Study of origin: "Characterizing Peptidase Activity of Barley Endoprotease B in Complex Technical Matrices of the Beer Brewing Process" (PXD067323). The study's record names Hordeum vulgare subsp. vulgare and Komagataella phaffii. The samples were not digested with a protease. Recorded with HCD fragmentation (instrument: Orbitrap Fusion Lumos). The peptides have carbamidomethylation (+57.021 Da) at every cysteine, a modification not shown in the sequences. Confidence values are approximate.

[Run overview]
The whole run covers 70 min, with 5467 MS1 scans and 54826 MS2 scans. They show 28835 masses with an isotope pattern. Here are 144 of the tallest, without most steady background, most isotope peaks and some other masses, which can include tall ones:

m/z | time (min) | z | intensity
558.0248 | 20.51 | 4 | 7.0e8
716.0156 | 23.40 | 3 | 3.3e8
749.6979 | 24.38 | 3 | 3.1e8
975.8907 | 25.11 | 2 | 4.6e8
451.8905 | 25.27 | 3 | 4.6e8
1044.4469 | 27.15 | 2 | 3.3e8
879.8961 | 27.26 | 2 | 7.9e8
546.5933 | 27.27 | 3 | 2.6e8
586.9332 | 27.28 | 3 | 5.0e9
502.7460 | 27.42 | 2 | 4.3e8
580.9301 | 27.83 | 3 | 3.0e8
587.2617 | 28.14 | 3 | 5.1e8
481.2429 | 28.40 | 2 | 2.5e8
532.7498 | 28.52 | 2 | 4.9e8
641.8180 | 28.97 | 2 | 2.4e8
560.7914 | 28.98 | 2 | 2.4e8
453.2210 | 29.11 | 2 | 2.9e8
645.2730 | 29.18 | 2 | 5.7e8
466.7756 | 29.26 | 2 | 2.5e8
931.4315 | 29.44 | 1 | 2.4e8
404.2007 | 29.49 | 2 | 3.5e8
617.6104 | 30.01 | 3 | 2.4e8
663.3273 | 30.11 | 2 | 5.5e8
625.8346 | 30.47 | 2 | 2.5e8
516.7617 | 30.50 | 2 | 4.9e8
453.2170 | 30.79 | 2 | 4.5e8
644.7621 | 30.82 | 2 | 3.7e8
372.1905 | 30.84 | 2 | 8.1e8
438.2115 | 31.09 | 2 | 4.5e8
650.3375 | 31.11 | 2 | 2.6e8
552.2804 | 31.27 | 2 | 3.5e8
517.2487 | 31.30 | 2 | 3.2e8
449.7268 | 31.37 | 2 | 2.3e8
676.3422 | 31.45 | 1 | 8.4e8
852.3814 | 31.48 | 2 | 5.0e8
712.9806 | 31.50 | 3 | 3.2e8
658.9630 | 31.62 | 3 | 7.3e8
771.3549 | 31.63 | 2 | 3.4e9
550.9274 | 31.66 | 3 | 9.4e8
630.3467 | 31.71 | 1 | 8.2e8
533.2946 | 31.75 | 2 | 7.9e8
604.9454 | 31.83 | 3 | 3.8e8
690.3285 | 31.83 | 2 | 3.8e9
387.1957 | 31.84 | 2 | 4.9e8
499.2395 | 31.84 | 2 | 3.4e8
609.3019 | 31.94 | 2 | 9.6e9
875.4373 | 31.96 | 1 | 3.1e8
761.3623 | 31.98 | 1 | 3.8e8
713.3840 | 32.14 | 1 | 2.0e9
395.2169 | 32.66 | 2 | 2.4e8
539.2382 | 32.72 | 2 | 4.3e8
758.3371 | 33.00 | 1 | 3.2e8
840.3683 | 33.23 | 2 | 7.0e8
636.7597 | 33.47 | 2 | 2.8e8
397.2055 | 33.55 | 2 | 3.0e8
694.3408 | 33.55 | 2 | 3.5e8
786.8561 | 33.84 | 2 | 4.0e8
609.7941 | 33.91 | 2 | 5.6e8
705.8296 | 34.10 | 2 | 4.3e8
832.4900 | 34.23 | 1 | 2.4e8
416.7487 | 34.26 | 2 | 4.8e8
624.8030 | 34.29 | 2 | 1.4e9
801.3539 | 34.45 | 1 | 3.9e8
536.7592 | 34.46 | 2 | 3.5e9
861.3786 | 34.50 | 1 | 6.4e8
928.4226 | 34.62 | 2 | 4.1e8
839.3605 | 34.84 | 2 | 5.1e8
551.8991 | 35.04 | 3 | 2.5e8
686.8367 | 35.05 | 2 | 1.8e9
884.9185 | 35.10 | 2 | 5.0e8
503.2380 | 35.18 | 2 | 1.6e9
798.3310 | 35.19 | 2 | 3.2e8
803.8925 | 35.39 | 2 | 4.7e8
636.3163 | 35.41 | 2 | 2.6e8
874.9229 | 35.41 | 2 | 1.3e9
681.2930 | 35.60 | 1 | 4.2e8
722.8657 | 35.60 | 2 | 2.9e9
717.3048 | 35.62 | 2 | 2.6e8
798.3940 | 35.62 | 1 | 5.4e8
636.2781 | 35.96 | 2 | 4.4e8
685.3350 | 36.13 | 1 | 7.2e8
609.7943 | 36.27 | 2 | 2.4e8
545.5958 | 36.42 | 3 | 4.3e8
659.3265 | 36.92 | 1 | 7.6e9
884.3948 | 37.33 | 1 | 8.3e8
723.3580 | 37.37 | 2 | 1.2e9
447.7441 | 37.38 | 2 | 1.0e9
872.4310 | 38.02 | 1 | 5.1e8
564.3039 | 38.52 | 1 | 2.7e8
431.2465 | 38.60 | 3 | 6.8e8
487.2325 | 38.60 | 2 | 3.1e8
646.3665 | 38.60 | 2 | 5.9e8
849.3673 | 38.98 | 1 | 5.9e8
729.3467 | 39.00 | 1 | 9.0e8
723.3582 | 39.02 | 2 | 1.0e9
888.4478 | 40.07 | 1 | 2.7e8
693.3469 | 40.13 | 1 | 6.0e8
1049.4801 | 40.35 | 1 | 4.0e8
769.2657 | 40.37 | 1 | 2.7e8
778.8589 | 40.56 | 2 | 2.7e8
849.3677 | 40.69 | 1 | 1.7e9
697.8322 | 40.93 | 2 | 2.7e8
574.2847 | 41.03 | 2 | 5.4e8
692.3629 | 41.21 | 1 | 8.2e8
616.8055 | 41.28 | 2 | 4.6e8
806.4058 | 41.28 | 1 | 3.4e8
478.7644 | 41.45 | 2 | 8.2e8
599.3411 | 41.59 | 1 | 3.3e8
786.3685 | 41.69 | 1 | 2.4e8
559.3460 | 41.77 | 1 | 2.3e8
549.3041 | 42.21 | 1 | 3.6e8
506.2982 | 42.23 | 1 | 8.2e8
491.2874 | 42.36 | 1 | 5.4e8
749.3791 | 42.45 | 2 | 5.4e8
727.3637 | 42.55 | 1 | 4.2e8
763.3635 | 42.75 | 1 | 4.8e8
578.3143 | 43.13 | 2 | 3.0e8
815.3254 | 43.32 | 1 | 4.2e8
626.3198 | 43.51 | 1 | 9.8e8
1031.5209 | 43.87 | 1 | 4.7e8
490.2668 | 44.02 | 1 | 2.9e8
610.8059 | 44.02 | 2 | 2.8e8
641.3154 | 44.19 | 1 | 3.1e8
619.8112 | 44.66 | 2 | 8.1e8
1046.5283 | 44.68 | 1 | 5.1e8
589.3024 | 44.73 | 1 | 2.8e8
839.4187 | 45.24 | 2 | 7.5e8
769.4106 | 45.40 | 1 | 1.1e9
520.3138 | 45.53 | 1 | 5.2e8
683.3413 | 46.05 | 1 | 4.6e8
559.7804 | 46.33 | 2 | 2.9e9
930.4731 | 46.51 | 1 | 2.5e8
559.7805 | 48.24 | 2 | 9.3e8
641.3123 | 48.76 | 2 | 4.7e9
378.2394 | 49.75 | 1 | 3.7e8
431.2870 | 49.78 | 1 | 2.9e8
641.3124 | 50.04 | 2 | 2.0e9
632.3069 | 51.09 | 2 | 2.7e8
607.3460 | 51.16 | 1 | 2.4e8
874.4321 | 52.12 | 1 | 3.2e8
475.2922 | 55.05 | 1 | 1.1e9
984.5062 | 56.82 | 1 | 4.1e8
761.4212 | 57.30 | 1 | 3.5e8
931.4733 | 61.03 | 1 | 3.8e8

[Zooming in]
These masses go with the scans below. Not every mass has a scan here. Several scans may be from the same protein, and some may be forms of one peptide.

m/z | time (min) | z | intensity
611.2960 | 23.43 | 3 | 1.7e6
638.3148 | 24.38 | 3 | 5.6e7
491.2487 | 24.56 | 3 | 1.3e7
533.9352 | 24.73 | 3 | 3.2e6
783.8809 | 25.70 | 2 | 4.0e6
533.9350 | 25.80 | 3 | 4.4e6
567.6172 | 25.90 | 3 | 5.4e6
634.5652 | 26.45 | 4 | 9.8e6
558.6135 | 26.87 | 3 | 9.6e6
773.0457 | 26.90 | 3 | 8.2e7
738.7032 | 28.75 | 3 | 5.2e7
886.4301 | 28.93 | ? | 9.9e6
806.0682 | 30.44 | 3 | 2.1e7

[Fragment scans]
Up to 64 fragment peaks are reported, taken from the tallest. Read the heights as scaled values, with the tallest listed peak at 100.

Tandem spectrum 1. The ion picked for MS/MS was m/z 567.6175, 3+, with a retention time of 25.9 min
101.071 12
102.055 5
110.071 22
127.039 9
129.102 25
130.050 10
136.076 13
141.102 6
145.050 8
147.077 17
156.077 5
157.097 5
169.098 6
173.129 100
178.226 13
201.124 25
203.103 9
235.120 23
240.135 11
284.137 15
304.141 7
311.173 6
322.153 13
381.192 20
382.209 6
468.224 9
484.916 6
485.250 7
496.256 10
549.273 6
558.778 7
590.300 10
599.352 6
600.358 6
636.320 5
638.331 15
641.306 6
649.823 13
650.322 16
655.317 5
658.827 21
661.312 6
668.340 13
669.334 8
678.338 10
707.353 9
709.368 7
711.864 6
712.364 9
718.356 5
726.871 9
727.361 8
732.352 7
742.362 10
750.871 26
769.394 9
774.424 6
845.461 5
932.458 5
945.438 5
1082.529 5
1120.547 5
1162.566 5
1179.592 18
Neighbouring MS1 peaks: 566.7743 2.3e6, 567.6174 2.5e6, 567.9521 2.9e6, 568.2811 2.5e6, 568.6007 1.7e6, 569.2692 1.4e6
Sequence: TVSPHPGQQTTVSPHQ 99%
From: Predicted protein (F2EA67, Hordeum vulgare)
Fragment annotation: imm. Q at 101.071, imm. H at 110.071, y1-NH3 at 130.050, y1 at 147.077, a2 at 173.129, b2 at 201.124, int. TT at 203.103, int. PH at 235.120, y2 at 284.137, int. SPH-H2O at 304.141, int. SPH at 322.153, y3 at 381.192, y4 at 468.224, b11-H2O^2+ at 558.778, y11^2+ at 590.300, y12-H2O^2+ at 649.823, y6-H2O at 650.322, y12^2+ at 658.827, y6 at 668.340, y13^2+ at 707.353, b14^2+ at 709.368, y14-NH3^2+ at 742.362, y14^2+ at 750.871, y7 at 769.394, b9 at 932.458, y10 at 1082.529, y11-NH3 at 1162.566, y11 at 1179.592

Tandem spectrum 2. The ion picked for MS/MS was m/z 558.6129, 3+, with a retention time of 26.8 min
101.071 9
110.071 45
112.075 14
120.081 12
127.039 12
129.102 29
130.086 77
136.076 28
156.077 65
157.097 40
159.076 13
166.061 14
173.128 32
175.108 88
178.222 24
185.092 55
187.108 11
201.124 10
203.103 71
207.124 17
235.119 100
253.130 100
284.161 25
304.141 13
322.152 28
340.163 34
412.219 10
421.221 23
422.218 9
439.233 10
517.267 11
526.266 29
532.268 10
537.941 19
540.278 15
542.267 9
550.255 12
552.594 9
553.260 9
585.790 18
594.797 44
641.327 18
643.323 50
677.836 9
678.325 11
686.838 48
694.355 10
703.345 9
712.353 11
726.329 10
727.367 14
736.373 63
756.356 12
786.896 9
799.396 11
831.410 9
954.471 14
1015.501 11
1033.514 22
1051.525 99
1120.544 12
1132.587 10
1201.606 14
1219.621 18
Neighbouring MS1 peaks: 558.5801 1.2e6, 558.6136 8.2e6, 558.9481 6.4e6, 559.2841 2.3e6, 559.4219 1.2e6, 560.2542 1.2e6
Sequence: TTVSPHPGQQTTVSPH 99%
From: Predicted protein (F2EA67, Hordeum vulgare)
Fragment annotation: imm. Q at 101.071, imm. H at 110.071, y1 at 156.077, int. TV-CO at 173.128, a2 at 175.108, b2-H2O at 185.092, int. VS at 187.108, int. TV at 201.124, b2 at 203.103, y2-H2O at 235.119, y2 at 253.130, b3-H2O at 284.161, y3-H2O at 322.152, y3 at 340.163, y4-H2O at 421.221, y4 at 439.233, y10^2+ at 526.266, y5 at 540.278, y11-H2O^2+ at 585.790, y11^2+ at 594.797, y6 at 641.327, y12^2+ at 643.323, y13-H2O^2+ at 677.836, y13-NH3^2+ at 678.325, y13^2+ at 686.838, y14-H2O^2+ at 727.367, y14^2+ at 736.373, y15^2+ at 786.896, y9 at 954.471, b10-H2O at 1015.501, b10 at 1033.514, y10 at 1051.525

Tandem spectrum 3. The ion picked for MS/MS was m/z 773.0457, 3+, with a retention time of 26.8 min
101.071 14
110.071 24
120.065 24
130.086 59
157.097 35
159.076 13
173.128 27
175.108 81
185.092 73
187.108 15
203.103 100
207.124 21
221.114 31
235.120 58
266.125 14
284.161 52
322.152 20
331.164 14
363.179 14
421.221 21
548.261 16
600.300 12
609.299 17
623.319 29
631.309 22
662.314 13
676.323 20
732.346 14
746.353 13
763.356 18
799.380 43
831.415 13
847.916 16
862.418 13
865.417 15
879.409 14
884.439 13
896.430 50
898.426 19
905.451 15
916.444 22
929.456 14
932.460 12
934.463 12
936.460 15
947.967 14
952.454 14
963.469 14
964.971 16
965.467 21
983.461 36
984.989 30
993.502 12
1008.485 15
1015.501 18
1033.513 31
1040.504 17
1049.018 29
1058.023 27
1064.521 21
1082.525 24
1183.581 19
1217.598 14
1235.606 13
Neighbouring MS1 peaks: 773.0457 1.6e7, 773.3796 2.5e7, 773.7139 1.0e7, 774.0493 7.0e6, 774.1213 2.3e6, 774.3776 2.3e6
Compared with scan 2, this peptide measures about 643.30 Da heavier. Recurring here: that scan's b2 and b10. Shifted by that mass: that scan's y1 to 799.380 (y7 here), y2 to 896.430 (y8 here), y3 to 983.461 (y9 here), y4 to 1082.525 (y10 here), y5 to 1183.581 (y11 here).
Sequence: TTVSPHPGQQTTVSPHQGQQTT 99%
From: Predicted protein (F2EA67, Hordeum vulgare)
Fragment annotation: imm. Q at 101.071, imm. H at 110.071, y1 at 120.065, a2 at 175.108, b2-H2O at 185.092, int. VS at 187.108, b2 at 203.103, int. PH-CO at 207.124, y2 at 221.114, int. PH at 235.120, int. HQ at 266.125, b3-H2O at 284.161, int. SPH at 322.152, y3-H2O at 331.164, int. PHQ at 363.179, int. VSPH at 421.221, int. PHQGQ at 548.261, b12-H2O^2+ at 609.299, b6 at 623.319, y6 at 662.314, int. PHQGQQ at 676.323, y7 at 799.380, y16^2+ at 847.916, y8-NH3 at 879.409, y8 at 896.430, b9 at 905.451, y17^2+ at 916.444, y18^2+ at 964.971, y18^2+ isotope at 965.467, y9 at 983.461, b19^2+ at 984.989, y19^2+ at 1008.485, b10-H2O at 1015.501, b10 at 1033.513, b20-NH3^2+ at 1040.504, b20^2+ at 1049.018, y20^2+ at 1058.023, y10-H2O at 1064.521, y10 at 1082.525, y11 at 1183.581, b12-H2O at 1217.598, b12 at 1235.606

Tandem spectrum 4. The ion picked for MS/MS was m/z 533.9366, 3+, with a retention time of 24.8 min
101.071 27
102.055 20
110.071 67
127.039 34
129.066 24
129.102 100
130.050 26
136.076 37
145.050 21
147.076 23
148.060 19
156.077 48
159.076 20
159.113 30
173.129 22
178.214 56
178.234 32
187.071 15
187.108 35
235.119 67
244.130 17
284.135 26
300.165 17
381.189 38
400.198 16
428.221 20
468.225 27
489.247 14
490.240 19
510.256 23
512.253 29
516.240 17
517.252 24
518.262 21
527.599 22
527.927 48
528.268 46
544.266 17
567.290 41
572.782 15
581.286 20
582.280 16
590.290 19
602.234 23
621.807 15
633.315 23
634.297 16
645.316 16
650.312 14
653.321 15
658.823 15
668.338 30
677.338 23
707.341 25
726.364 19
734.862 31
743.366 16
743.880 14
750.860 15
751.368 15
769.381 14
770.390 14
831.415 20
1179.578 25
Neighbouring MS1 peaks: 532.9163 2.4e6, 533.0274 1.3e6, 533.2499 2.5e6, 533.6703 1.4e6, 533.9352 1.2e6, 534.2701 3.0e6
Compared with scan 1, the neutral mass is about 101.04 Da lighter. Recurring here: scan 1's y3, y4, y6, y7, y11, y11^2+, y13^2+ and y14^2+. Shifted by that mass: that scan's b9 to 831.415 (b8 here).
Sequence: VSPHPGQQTTVSPHQ 99%
From: Predicted protein (F2EA67, Hordeum vulgare)
Fragment annotation: imm. Q at 101.071, imm. H at 110.071, y1-H2O at 129.066, y1-NH3 at 130.050, y1 at 147.076, a2 at 159.113, b2 at 187.108, y2 at 284.135, y3 at 381.189, y4 at 468.225, b10^2+ at 517.252, b5 at 518.262, precursor-H2O^3+ at 527.927, precursor-NH3^3+ at 528.268, y5 at 567.290, y11-H2O^2+ at 581.286, y11^2+ at 590.290, b13-NH3^2+ at 650.312, b13^2+ at 658.823, y6 at 668.338, y13^2+ at 707.341, y14^2+ at 750.860, y7-H2O at 751.368, y7 at 769.381, y7 isotope at 770.390, b8 at 831.415, y11 at 1179.578

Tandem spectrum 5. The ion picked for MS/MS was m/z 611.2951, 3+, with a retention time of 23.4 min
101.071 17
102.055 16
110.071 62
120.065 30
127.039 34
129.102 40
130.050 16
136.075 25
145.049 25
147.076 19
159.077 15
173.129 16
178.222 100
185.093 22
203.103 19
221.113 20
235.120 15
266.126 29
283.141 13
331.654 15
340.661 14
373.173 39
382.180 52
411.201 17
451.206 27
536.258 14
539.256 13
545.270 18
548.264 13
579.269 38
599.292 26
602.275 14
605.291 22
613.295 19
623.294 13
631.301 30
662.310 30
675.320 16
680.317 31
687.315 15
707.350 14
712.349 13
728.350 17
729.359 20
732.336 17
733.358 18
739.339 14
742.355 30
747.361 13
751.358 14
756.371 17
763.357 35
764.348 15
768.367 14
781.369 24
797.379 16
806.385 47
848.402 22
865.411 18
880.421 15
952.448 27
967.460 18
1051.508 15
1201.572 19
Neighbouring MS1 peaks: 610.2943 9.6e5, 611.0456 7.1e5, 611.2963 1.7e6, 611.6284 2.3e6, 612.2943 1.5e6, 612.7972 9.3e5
Sequence: HQGQQTTVSPHPGQQTT 99%
From: Predicted protein (F2EA67, Hordeum vulgare)
Fragment annotation: imm. Q at 101.071, y1-H2O at 102.055, imm. H at 110.071, y1 at 120.065, int. SP at 185.093, y2-H2O at 203.103, y2 at 221.113, int. PH at 235.120, b2 at 266.126, int. PGQ at 283.141, b6-H2O^2+ at 331.654, b6^2+ at 340.661, b7-H2O^2+ at 382.180, int. PGQQ at 411.201, b4 at 451.206, b5 at 579.269, precursor-H2O^3+ at 605.291, y6-H2O at 613.295, y6 at 631.301, b6-H2O at 662.310, b6 at 680.317, b14-H2O^2+ at 733.358, b14^2+ at 742.355, b7-H2O at 763.357, y7 at 768.367, b7 at 781.369, b15-H2O^2+ at 797.379, b15^2+ at 806.385, y8-NH3 at 848.402, y8 at 865.411, b8 at 880.421, y9 at 952.448, b9 at 967.460, y10 at 1051.508, b11 at 1201.572

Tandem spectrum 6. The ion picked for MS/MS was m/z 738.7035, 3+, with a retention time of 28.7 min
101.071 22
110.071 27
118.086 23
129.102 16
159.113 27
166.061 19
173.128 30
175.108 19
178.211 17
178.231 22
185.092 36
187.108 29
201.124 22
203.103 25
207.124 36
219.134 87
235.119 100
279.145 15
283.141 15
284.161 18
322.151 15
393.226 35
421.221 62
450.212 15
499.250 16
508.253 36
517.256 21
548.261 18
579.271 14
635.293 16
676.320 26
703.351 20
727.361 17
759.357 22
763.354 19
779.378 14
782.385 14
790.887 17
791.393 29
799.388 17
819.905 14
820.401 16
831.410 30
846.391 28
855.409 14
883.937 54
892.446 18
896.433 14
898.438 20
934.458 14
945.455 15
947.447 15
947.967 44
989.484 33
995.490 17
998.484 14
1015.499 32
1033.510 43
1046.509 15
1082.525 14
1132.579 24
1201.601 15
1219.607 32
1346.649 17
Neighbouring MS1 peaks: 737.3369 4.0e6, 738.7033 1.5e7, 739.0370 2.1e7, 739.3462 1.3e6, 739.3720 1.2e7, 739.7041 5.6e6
Against scan 4, the neutral mass is about 614.30 Da heavier. Shared peaks include that scan's b2, b8 and b10^2+. Shifted by that mass: that scan's b5 to 1132.579 (b11 here), y2 to 898.438 (y8 here), y3 to 995.490 (y9 here), y4 to 1082.525 (y10 here).
Sequence: VSPHPGQQTTVSPHQGQQTTV 99%
From: Predicted protein (F2EA67, Hordeum vulgare)
Fragment annotation: imm. Q at 101.071, imm. H at 110.071, y1 at 118.086, a2 at 159.113, int. TT-CO at 175.108, int. SP at 185.092, b2 at 187.108, y2-H2O at 201.124, int. TT at 203.103, int. PH-CO at 207.124, y2 at 219.134, int. PH at 235.119, b6-H2O^2+ at 279.145, int. PGQ at 283.141, b3 at 284.161, int. SPH at 322.151, a4 at 393.226, b4 at 421.221, int. SPHQ at 450.212, b10-H2O^2+ at 508.253, b10^2+ at 517.256, int. PHQGQ at 548.261, int. PHQGQQ at 676.320, b7 at 703.351, b14^2+ at 727.361, b15-H2O^2+ at 782.385, b15^2+ at 791.393, b16^2+ at 819.905, y15^2+ at 820.401, b8 at 831.410, b17^2+ at 883.937, y8 at 898.438, b18^2+ at 947.967, b19-H2O^2+ at 989.484, y9 at 995.490, b19^2+ at 998.484, b10-H2O at 1015.499, b10 at 1033.510, y10 at 1082.525, b11 at 1132.579, b12-H2O at 1201.601, b12 at 1219.607

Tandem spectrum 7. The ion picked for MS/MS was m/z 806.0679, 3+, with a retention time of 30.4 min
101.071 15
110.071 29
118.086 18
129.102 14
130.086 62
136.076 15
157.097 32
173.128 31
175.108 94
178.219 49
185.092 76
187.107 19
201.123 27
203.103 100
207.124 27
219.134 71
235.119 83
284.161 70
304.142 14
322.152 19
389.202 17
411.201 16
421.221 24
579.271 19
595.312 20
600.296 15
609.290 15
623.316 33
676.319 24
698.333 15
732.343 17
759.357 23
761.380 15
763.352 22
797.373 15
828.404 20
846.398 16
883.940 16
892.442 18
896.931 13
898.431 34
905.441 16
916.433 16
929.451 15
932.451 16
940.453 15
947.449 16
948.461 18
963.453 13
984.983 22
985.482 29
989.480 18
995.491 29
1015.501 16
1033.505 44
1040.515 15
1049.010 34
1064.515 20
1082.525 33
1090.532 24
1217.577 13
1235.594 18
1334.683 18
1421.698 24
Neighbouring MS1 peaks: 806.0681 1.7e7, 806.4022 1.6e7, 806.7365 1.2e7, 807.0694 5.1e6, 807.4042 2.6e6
Compared with scan 3, this peptide measures about 99.07 Da heavier. The peaks in common include scan 3's b2, b6, b9, b10, b12, b19^2+ and b20^2+. Moved by the same mass: scan 3's y1 to 219.134 (y2 here), y6 to 761.380 (y7 here), y7 to 898.431 (y8 here), y8 to 995.491 (y9 here), y9 to 1082.525 (y10 here).
Sequence: TTVSPHPGQQTTVSPHQGQQTTV 99%
From: Predicted protein (F2EA67, Hordeum vulgare)
Fragment annotation: imm. Q at 101.071, imm. H at 110.071, y1 at 118.086, a2 at 175.108, b2-H2O at 185.092, int. VS at 187.107, y2-H2O at 201.123, b2 at 203.103, int. PH-CO at 207.124, y2 at 219.134, int. PH at 235.119, b3-H2O at 284.161, int. SPH-H2O at 304.142, int. SPH at 322.152, b4 at 389.202, int. PGQQ at 411.201, int. VSPH at 421.221, b6 at 623.316, int. PHQGQQ at 676.319, y7 at 761.380, b16^2+ at 828.404, b17^2+ at 892.442, y8 at 898.431, b9 at 905.441, b19^2+ at 984.983, b19^2+ isotope at 985.482, y9 at 995.491, b10-H2O at 1015.501, b10 at 1033.505, b20^2+ at 1049.010, y10-H2O at 1064.515, y10 at 1082.525, b21-H2O^2+ at 1090.532, b12-H2O at 1217.577, b12 at 1235.594, b13 at 1334.683, b14 at 1421.698

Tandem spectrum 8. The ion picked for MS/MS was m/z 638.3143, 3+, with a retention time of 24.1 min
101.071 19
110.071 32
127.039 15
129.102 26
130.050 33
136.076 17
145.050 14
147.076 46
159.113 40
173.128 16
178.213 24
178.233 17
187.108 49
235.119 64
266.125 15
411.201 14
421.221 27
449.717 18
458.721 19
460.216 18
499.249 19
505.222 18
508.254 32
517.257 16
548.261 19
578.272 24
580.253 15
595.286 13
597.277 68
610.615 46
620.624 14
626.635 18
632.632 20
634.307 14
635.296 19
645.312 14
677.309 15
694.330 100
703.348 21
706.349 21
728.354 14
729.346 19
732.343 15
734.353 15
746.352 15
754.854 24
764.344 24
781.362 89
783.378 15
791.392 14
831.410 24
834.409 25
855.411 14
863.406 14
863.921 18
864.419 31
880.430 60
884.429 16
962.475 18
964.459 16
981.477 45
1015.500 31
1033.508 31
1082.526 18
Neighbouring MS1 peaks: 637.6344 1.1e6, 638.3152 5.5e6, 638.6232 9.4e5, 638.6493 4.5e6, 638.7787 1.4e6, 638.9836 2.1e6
Relative to scan 6, the neutral mass is about 301.17 Da lighter. Recurring here: scan 6's b2, b4, b7, b8, b10, b10^2+ and b15^2+. Moved by the same mass: that scan's y8 to 597.277 (y5 here), y9 to 694.330 (y6 here), y10 to 781.362 (y7 here).
Sequence: VSPHPGQQTTVSPHQGQQ 99%
From: Predicted protein (F2EA67, Hordeum vulgare)
Fragment annotation: imm. Q at 101.071, imm. H at 110.071, y1-NH3 at 130.050, y1 at 147.076, a2 at 159.113, b2 at 187.108, int. PH at 235.119, int. HQ at 266.125, int. PGQQ at 411.201, b4 at 421.221, y4 at 460.216, b10-H2O^2+ at 508.254, b10^2+ at 517.257, int. PHQGQ at 548.261, y5-NH3 at 580.253, y5 at 597.277, precursor-NH3^3+ at 632.632, int. PHPGQQ at 645.312, y6-NH3 at 677.309, y6 at 694.330, b7 at 703.348, y7-NH3 at 764.344, y7 at 781.362, b15^2+ at 791.392, b8 at 831.410, y16-NH3^2+ at 855.411, y8-NH3 at 863.406, y16^2+ at 863.921, y16^2+ isotope at 864.419, y8 at 880.430, y9-NH3 at 964.459, y9 at 981.477, b10-H2O at 1015.500, b10 at 1033.508, y10 at 1082.526

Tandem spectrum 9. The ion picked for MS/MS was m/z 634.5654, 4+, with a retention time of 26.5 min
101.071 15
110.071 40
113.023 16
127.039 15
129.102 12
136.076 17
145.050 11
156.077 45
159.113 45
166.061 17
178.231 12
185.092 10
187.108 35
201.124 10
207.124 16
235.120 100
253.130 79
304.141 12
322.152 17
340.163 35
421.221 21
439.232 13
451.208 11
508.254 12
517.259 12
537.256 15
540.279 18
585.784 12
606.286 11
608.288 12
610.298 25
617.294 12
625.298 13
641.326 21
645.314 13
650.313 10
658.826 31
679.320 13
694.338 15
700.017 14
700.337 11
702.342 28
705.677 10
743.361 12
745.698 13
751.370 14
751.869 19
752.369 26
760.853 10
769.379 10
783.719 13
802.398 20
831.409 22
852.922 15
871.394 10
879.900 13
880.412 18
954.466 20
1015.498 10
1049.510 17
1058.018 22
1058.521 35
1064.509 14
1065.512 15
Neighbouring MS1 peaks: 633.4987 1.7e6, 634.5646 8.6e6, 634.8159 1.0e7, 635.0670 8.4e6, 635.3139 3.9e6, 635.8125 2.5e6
Compared with scan 6, this peptide measures about 321.14 Da heavier. Shared peaks include that scan's b2, b4, b8 and b10^2+. Moved by the same mass: that scan's y1 to 439.232 (y4 here), y2 to 540.279 (y5 here).
Sequence: VSPHPGQQTTVSPHQGQQTTVSPH 99%
From: Predicted protein (F2EA67, Hordeum vulgare)
Fragment annotation: imm. Q at 101.071, imm. H at 110.071, y1 at 156.077, a2 at 159.113, int. SP at 185.092, b2 at 187.108, int. TV at 201.124, y2-H2O at 235.120, y2 at 253.130, y3-H2O at 322.152, y3 at 340.163, b4 at 421.221, y4 at 439.232, int. HQGQ at 451.208, b10-H2O^2+ at 508.254, b10^2+ at 517.259, y5 at 540.279, y6 at 641.326, int. PHPGQQ at 645.314, y13^2+ at 702.342, y20^3+ at 705.677, y14-NH3^2+ at 743.361, y21^3+ at 751.370, y14^2+ at 751.869, y14^2+ isotope at 752.369, y7 at 769.379, y22^3+ at 783.719, y15^2+ at 802.398, b8 at 831.409, y16^2+ at 852.922, y8-NH3 at 880.412, y9 at 954.466, b10-H2O at 1015.498, y20-NH3^2+ at 1049.510, y20^2+ at 1058.018, y20^2+ isotope at 1058.521, y10-H2O at 1064.509, y10-H2O isotope at 1065.512

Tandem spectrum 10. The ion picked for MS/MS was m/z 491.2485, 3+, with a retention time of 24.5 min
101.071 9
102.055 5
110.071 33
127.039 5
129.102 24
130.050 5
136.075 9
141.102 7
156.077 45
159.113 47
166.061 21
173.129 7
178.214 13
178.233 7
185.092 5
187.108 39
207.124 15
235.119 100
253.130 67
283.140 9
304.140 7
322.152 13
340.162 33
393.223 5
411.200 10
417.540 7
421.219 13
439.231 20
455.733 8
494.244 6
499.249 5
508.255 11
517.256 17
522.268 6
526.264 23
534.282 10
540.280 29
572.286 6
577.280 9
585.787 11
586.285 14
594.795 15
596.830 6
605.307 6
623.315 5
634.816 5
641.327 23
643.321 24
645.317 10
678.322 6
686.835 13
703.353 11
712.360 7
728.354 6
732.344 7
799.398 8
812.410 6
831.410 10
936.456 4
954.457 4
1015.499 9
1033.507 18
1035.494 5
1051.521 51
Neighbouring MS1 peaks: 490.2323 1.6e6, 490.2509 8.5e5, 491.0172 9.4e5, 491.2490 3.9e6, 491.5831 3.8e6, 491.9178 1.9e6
Against scan 4, the neutral mass is about 128.06 Da lighter. Shared peaks include that scan's b2, b8 and b10^2+. Moved by the same mass: scan 4's y3 to 253.130 (y2 here), y4 to 340.162 (y3 here), y5 to 439.231 (y4 here), y6 to 540.280 (y5 here), y7 to 641.327 (y6 here).
Sequence: VSPHPGQQTTVSPH 99%
From: Predicted protein (F2EA67, Hordeum vulgare)
Fragment annotation: imm. Q at 101.071, imm. H at 110.071, y1 at 156.077, a2 at 159.113, int. SP at 185.092, b2 at 187.108, y2-H2O at 235.119, y2 at 253.130, int. PGQ at 283.140, y3-H2O at 322.152, y3 at 340.162, a4 at 393.223, int. PGQQ at 411.200, b4 at 421.219, y4 at 439.231, b10-H2O^2+ at 508.255, b10^2+ at 517.256, y5-H2O at 522.268, y10^2+ at 526.264, y5 at 540.280, y11-H2O^2+ at 585.787, y11-NH3^2+ at 586.285, y11^2+ at 594.795, y6-H2O at 623.315, y6 at 641.327, y12^2+ at 643.321, y13-NH3^2+ at 678.322, y13^2+ at 686.835, b7 at 703.353, b8 at 831.410, y9-H2O at 936.456, y9 at 954.457, b10-H2O at 1015.499, b10 at 1033.507, y10 at 1051.521

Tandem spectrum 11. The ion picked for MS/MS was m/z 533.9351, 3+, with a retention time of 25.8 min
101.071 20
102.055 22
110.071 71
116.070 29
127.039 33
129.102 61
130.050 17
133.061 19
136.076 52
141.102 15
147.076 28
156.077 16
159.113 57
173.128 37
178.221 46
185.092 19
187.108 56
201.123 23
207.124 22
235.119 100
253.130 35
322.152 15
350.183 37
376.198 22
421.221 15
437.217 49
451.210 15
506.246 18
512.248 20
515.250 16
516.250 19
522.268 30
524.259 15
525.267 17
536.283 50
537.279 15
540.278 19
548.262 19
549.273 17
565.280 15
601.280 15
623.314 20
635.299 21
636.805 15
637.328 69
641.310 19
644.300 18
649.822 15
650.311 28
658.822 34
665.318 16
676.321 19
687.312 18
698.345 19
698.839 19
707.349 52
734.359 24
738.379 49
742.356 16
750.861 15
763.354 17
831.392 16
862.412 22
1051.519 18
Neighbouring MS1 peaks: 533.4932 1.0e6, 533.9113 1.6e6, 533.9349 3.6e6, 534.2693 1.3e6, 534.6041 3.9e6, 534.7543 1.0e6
Sequence: VSPHQGQQTTVSPHP 99%
From: Predicted protein (F2EA67, Hordeum vulgare)
Fragment annotation: imm. Q at 101.071, imm. H at 110.071, y1 at 116.070, a2 at 159.113, int. TV-CO at 173.128, int. SP at 185.092, b2 at 187.108, int. TV at 201.123, y2-H2O at 235.119, y2 at 253.130, int. SPH at 322.152, y3 at 350.183, b4 at 421.221, y4 at 437.217, y5 at 536.283, int. PHQGQ at 548.262, y6 at 637.328, y12-H2O^2+ at 649.822, y12-NH3^2+ at 650.311, y12^2+ at 658.822, int. PHQGQQ at 676.321, y13-H2O^2+ at 698.345, y13-NH3^2+ at 698.839, y13^2+ at 707.349, b7 at 734.359, y7 at 738.379, y14-NH3^2+ at 742.356, y14^2+ at 750.861, b8 at 862.412, y10 at 1051.519

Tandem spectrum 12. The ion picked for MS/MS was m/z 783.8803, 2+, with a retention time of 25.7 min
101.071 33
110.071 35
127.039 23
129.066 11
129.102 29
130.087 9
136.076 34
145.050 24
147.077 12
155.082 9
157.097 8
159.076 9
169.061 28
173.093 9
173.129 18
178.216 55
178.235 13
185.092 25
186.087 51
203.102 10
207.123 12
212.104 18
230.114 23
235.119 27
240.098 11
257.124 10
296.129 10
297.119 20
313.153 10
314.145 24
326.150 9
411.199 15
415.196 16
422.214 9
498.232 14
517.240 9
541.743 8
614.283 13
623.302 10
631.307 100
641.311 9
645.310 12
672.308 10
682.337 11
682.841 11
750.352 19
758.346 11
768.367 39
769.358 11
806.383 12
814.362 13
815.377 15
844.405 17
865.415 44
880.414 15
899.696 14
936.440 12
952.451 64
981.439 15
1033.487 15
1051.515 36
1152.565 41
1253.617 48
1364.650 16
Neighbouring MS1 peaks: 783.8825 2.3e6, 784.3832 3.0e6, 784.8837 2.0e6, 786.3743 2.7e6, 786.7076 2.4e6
Against scan 5, this peptide measures about 265.12 Da lighter. Recurring here: scan 5's y6, y7, y8, y9 and y10. Moved by the same mass: scan 5's b4 to 186.087 (b2 here), b5 to 314.145 (b3 here), b6 to 415.196 (b4 here), b11 to 936.440 (b9 here).
Sequence: GQQTTVSPHPGQQTT 99%
From: Predicted protein (F2EA67, Hordeum vulgare)
Fragment annotation: imm. Q at 101.071, imm. H at 110.071, int. PG at 155.082, int. SP-CO at 157.097, b2-NH3 at 169.061, int. SP at 185.092, b2 at 186.087, y2-H2O at 203.102, int. PH-CO at 207.123, int. QT-H2O at 212.104, int. QT at 230.114, int. PH at 235.119, int. QQ at 257.124, b3-NH3 at 297.119, b3 at 314.145, int. PGQQ at 411.199, b4 at 415.196, b5-H2O at 498.232, y6-NH3 at 614.283, y6 at 631.307, int. PHPGQQ at 645.310, y13-H2O^2+ at 682.337, y13-H2O^2+ isotope at 682.841, y7-H2O at 750.352, y7 at 768.367, y8 at 865.415, b9 at 936.440, y9 at 952.451, b10 at 1033.487, y10 at 1051.515, y11 at 1152.565, y12 at 1253.617, y13-NH3 at 1364.650

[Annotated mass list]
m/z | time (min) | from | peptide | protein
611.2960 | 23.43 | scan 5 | HQGQQTTVSPHPGQQTT | Predicted protein (F2EA67)
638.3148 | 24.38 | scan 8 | VSPHPGQQTTVSPHQGQQ | Predicted protein (F2EA67)
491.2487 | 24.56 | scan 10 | VSPHPGQQTTVSPH | Predicted protein (F2EA67)
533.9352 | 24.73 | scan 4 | VSPHPGQQTTVSPHQ | Predicted protein (F2EA67)
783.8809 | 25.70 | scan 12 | GQQTTVSPHPGQQTT | Predicted protein (F2EA67)
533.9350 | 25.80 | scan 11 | VSPHQGQQTTVSPHP | Predicted protein (F2EA67)
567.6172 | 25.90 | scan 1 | TVSPHPGQQTTVSPHQ | Predicted protein (F2EA67)
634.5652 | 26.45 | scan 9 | VSPHPGQQTTVSPHQGQQTTVSPH | Predicted protein (F2EA67)
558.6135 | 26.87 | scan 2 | TTVSPHPGQQTTVSPH | Predicted protein (F2EA67)
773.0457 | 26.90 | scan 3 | TTVSPHPGQQTTVSPHQGQQTT | Predicted protein (F2EA67)
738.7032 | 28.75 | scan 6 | VSPHPGQQTTVSPHQGQQTTV | Predicted protein (F2EA67)
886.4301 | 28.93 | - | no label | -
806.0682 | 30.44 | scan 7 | TTVSPHPGQQTTVSPHQGQQTTV | Predicted protein (F2EA67)

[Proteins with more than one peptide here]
- Scans 1, 2, 3, 4, 5, 6, 7, 8, 9, 10, 11 and 12: 12 peptides of Predicted protein (F2EA67, Hordeum vulgare). These scans cover residues 589-622 of its 747 residues.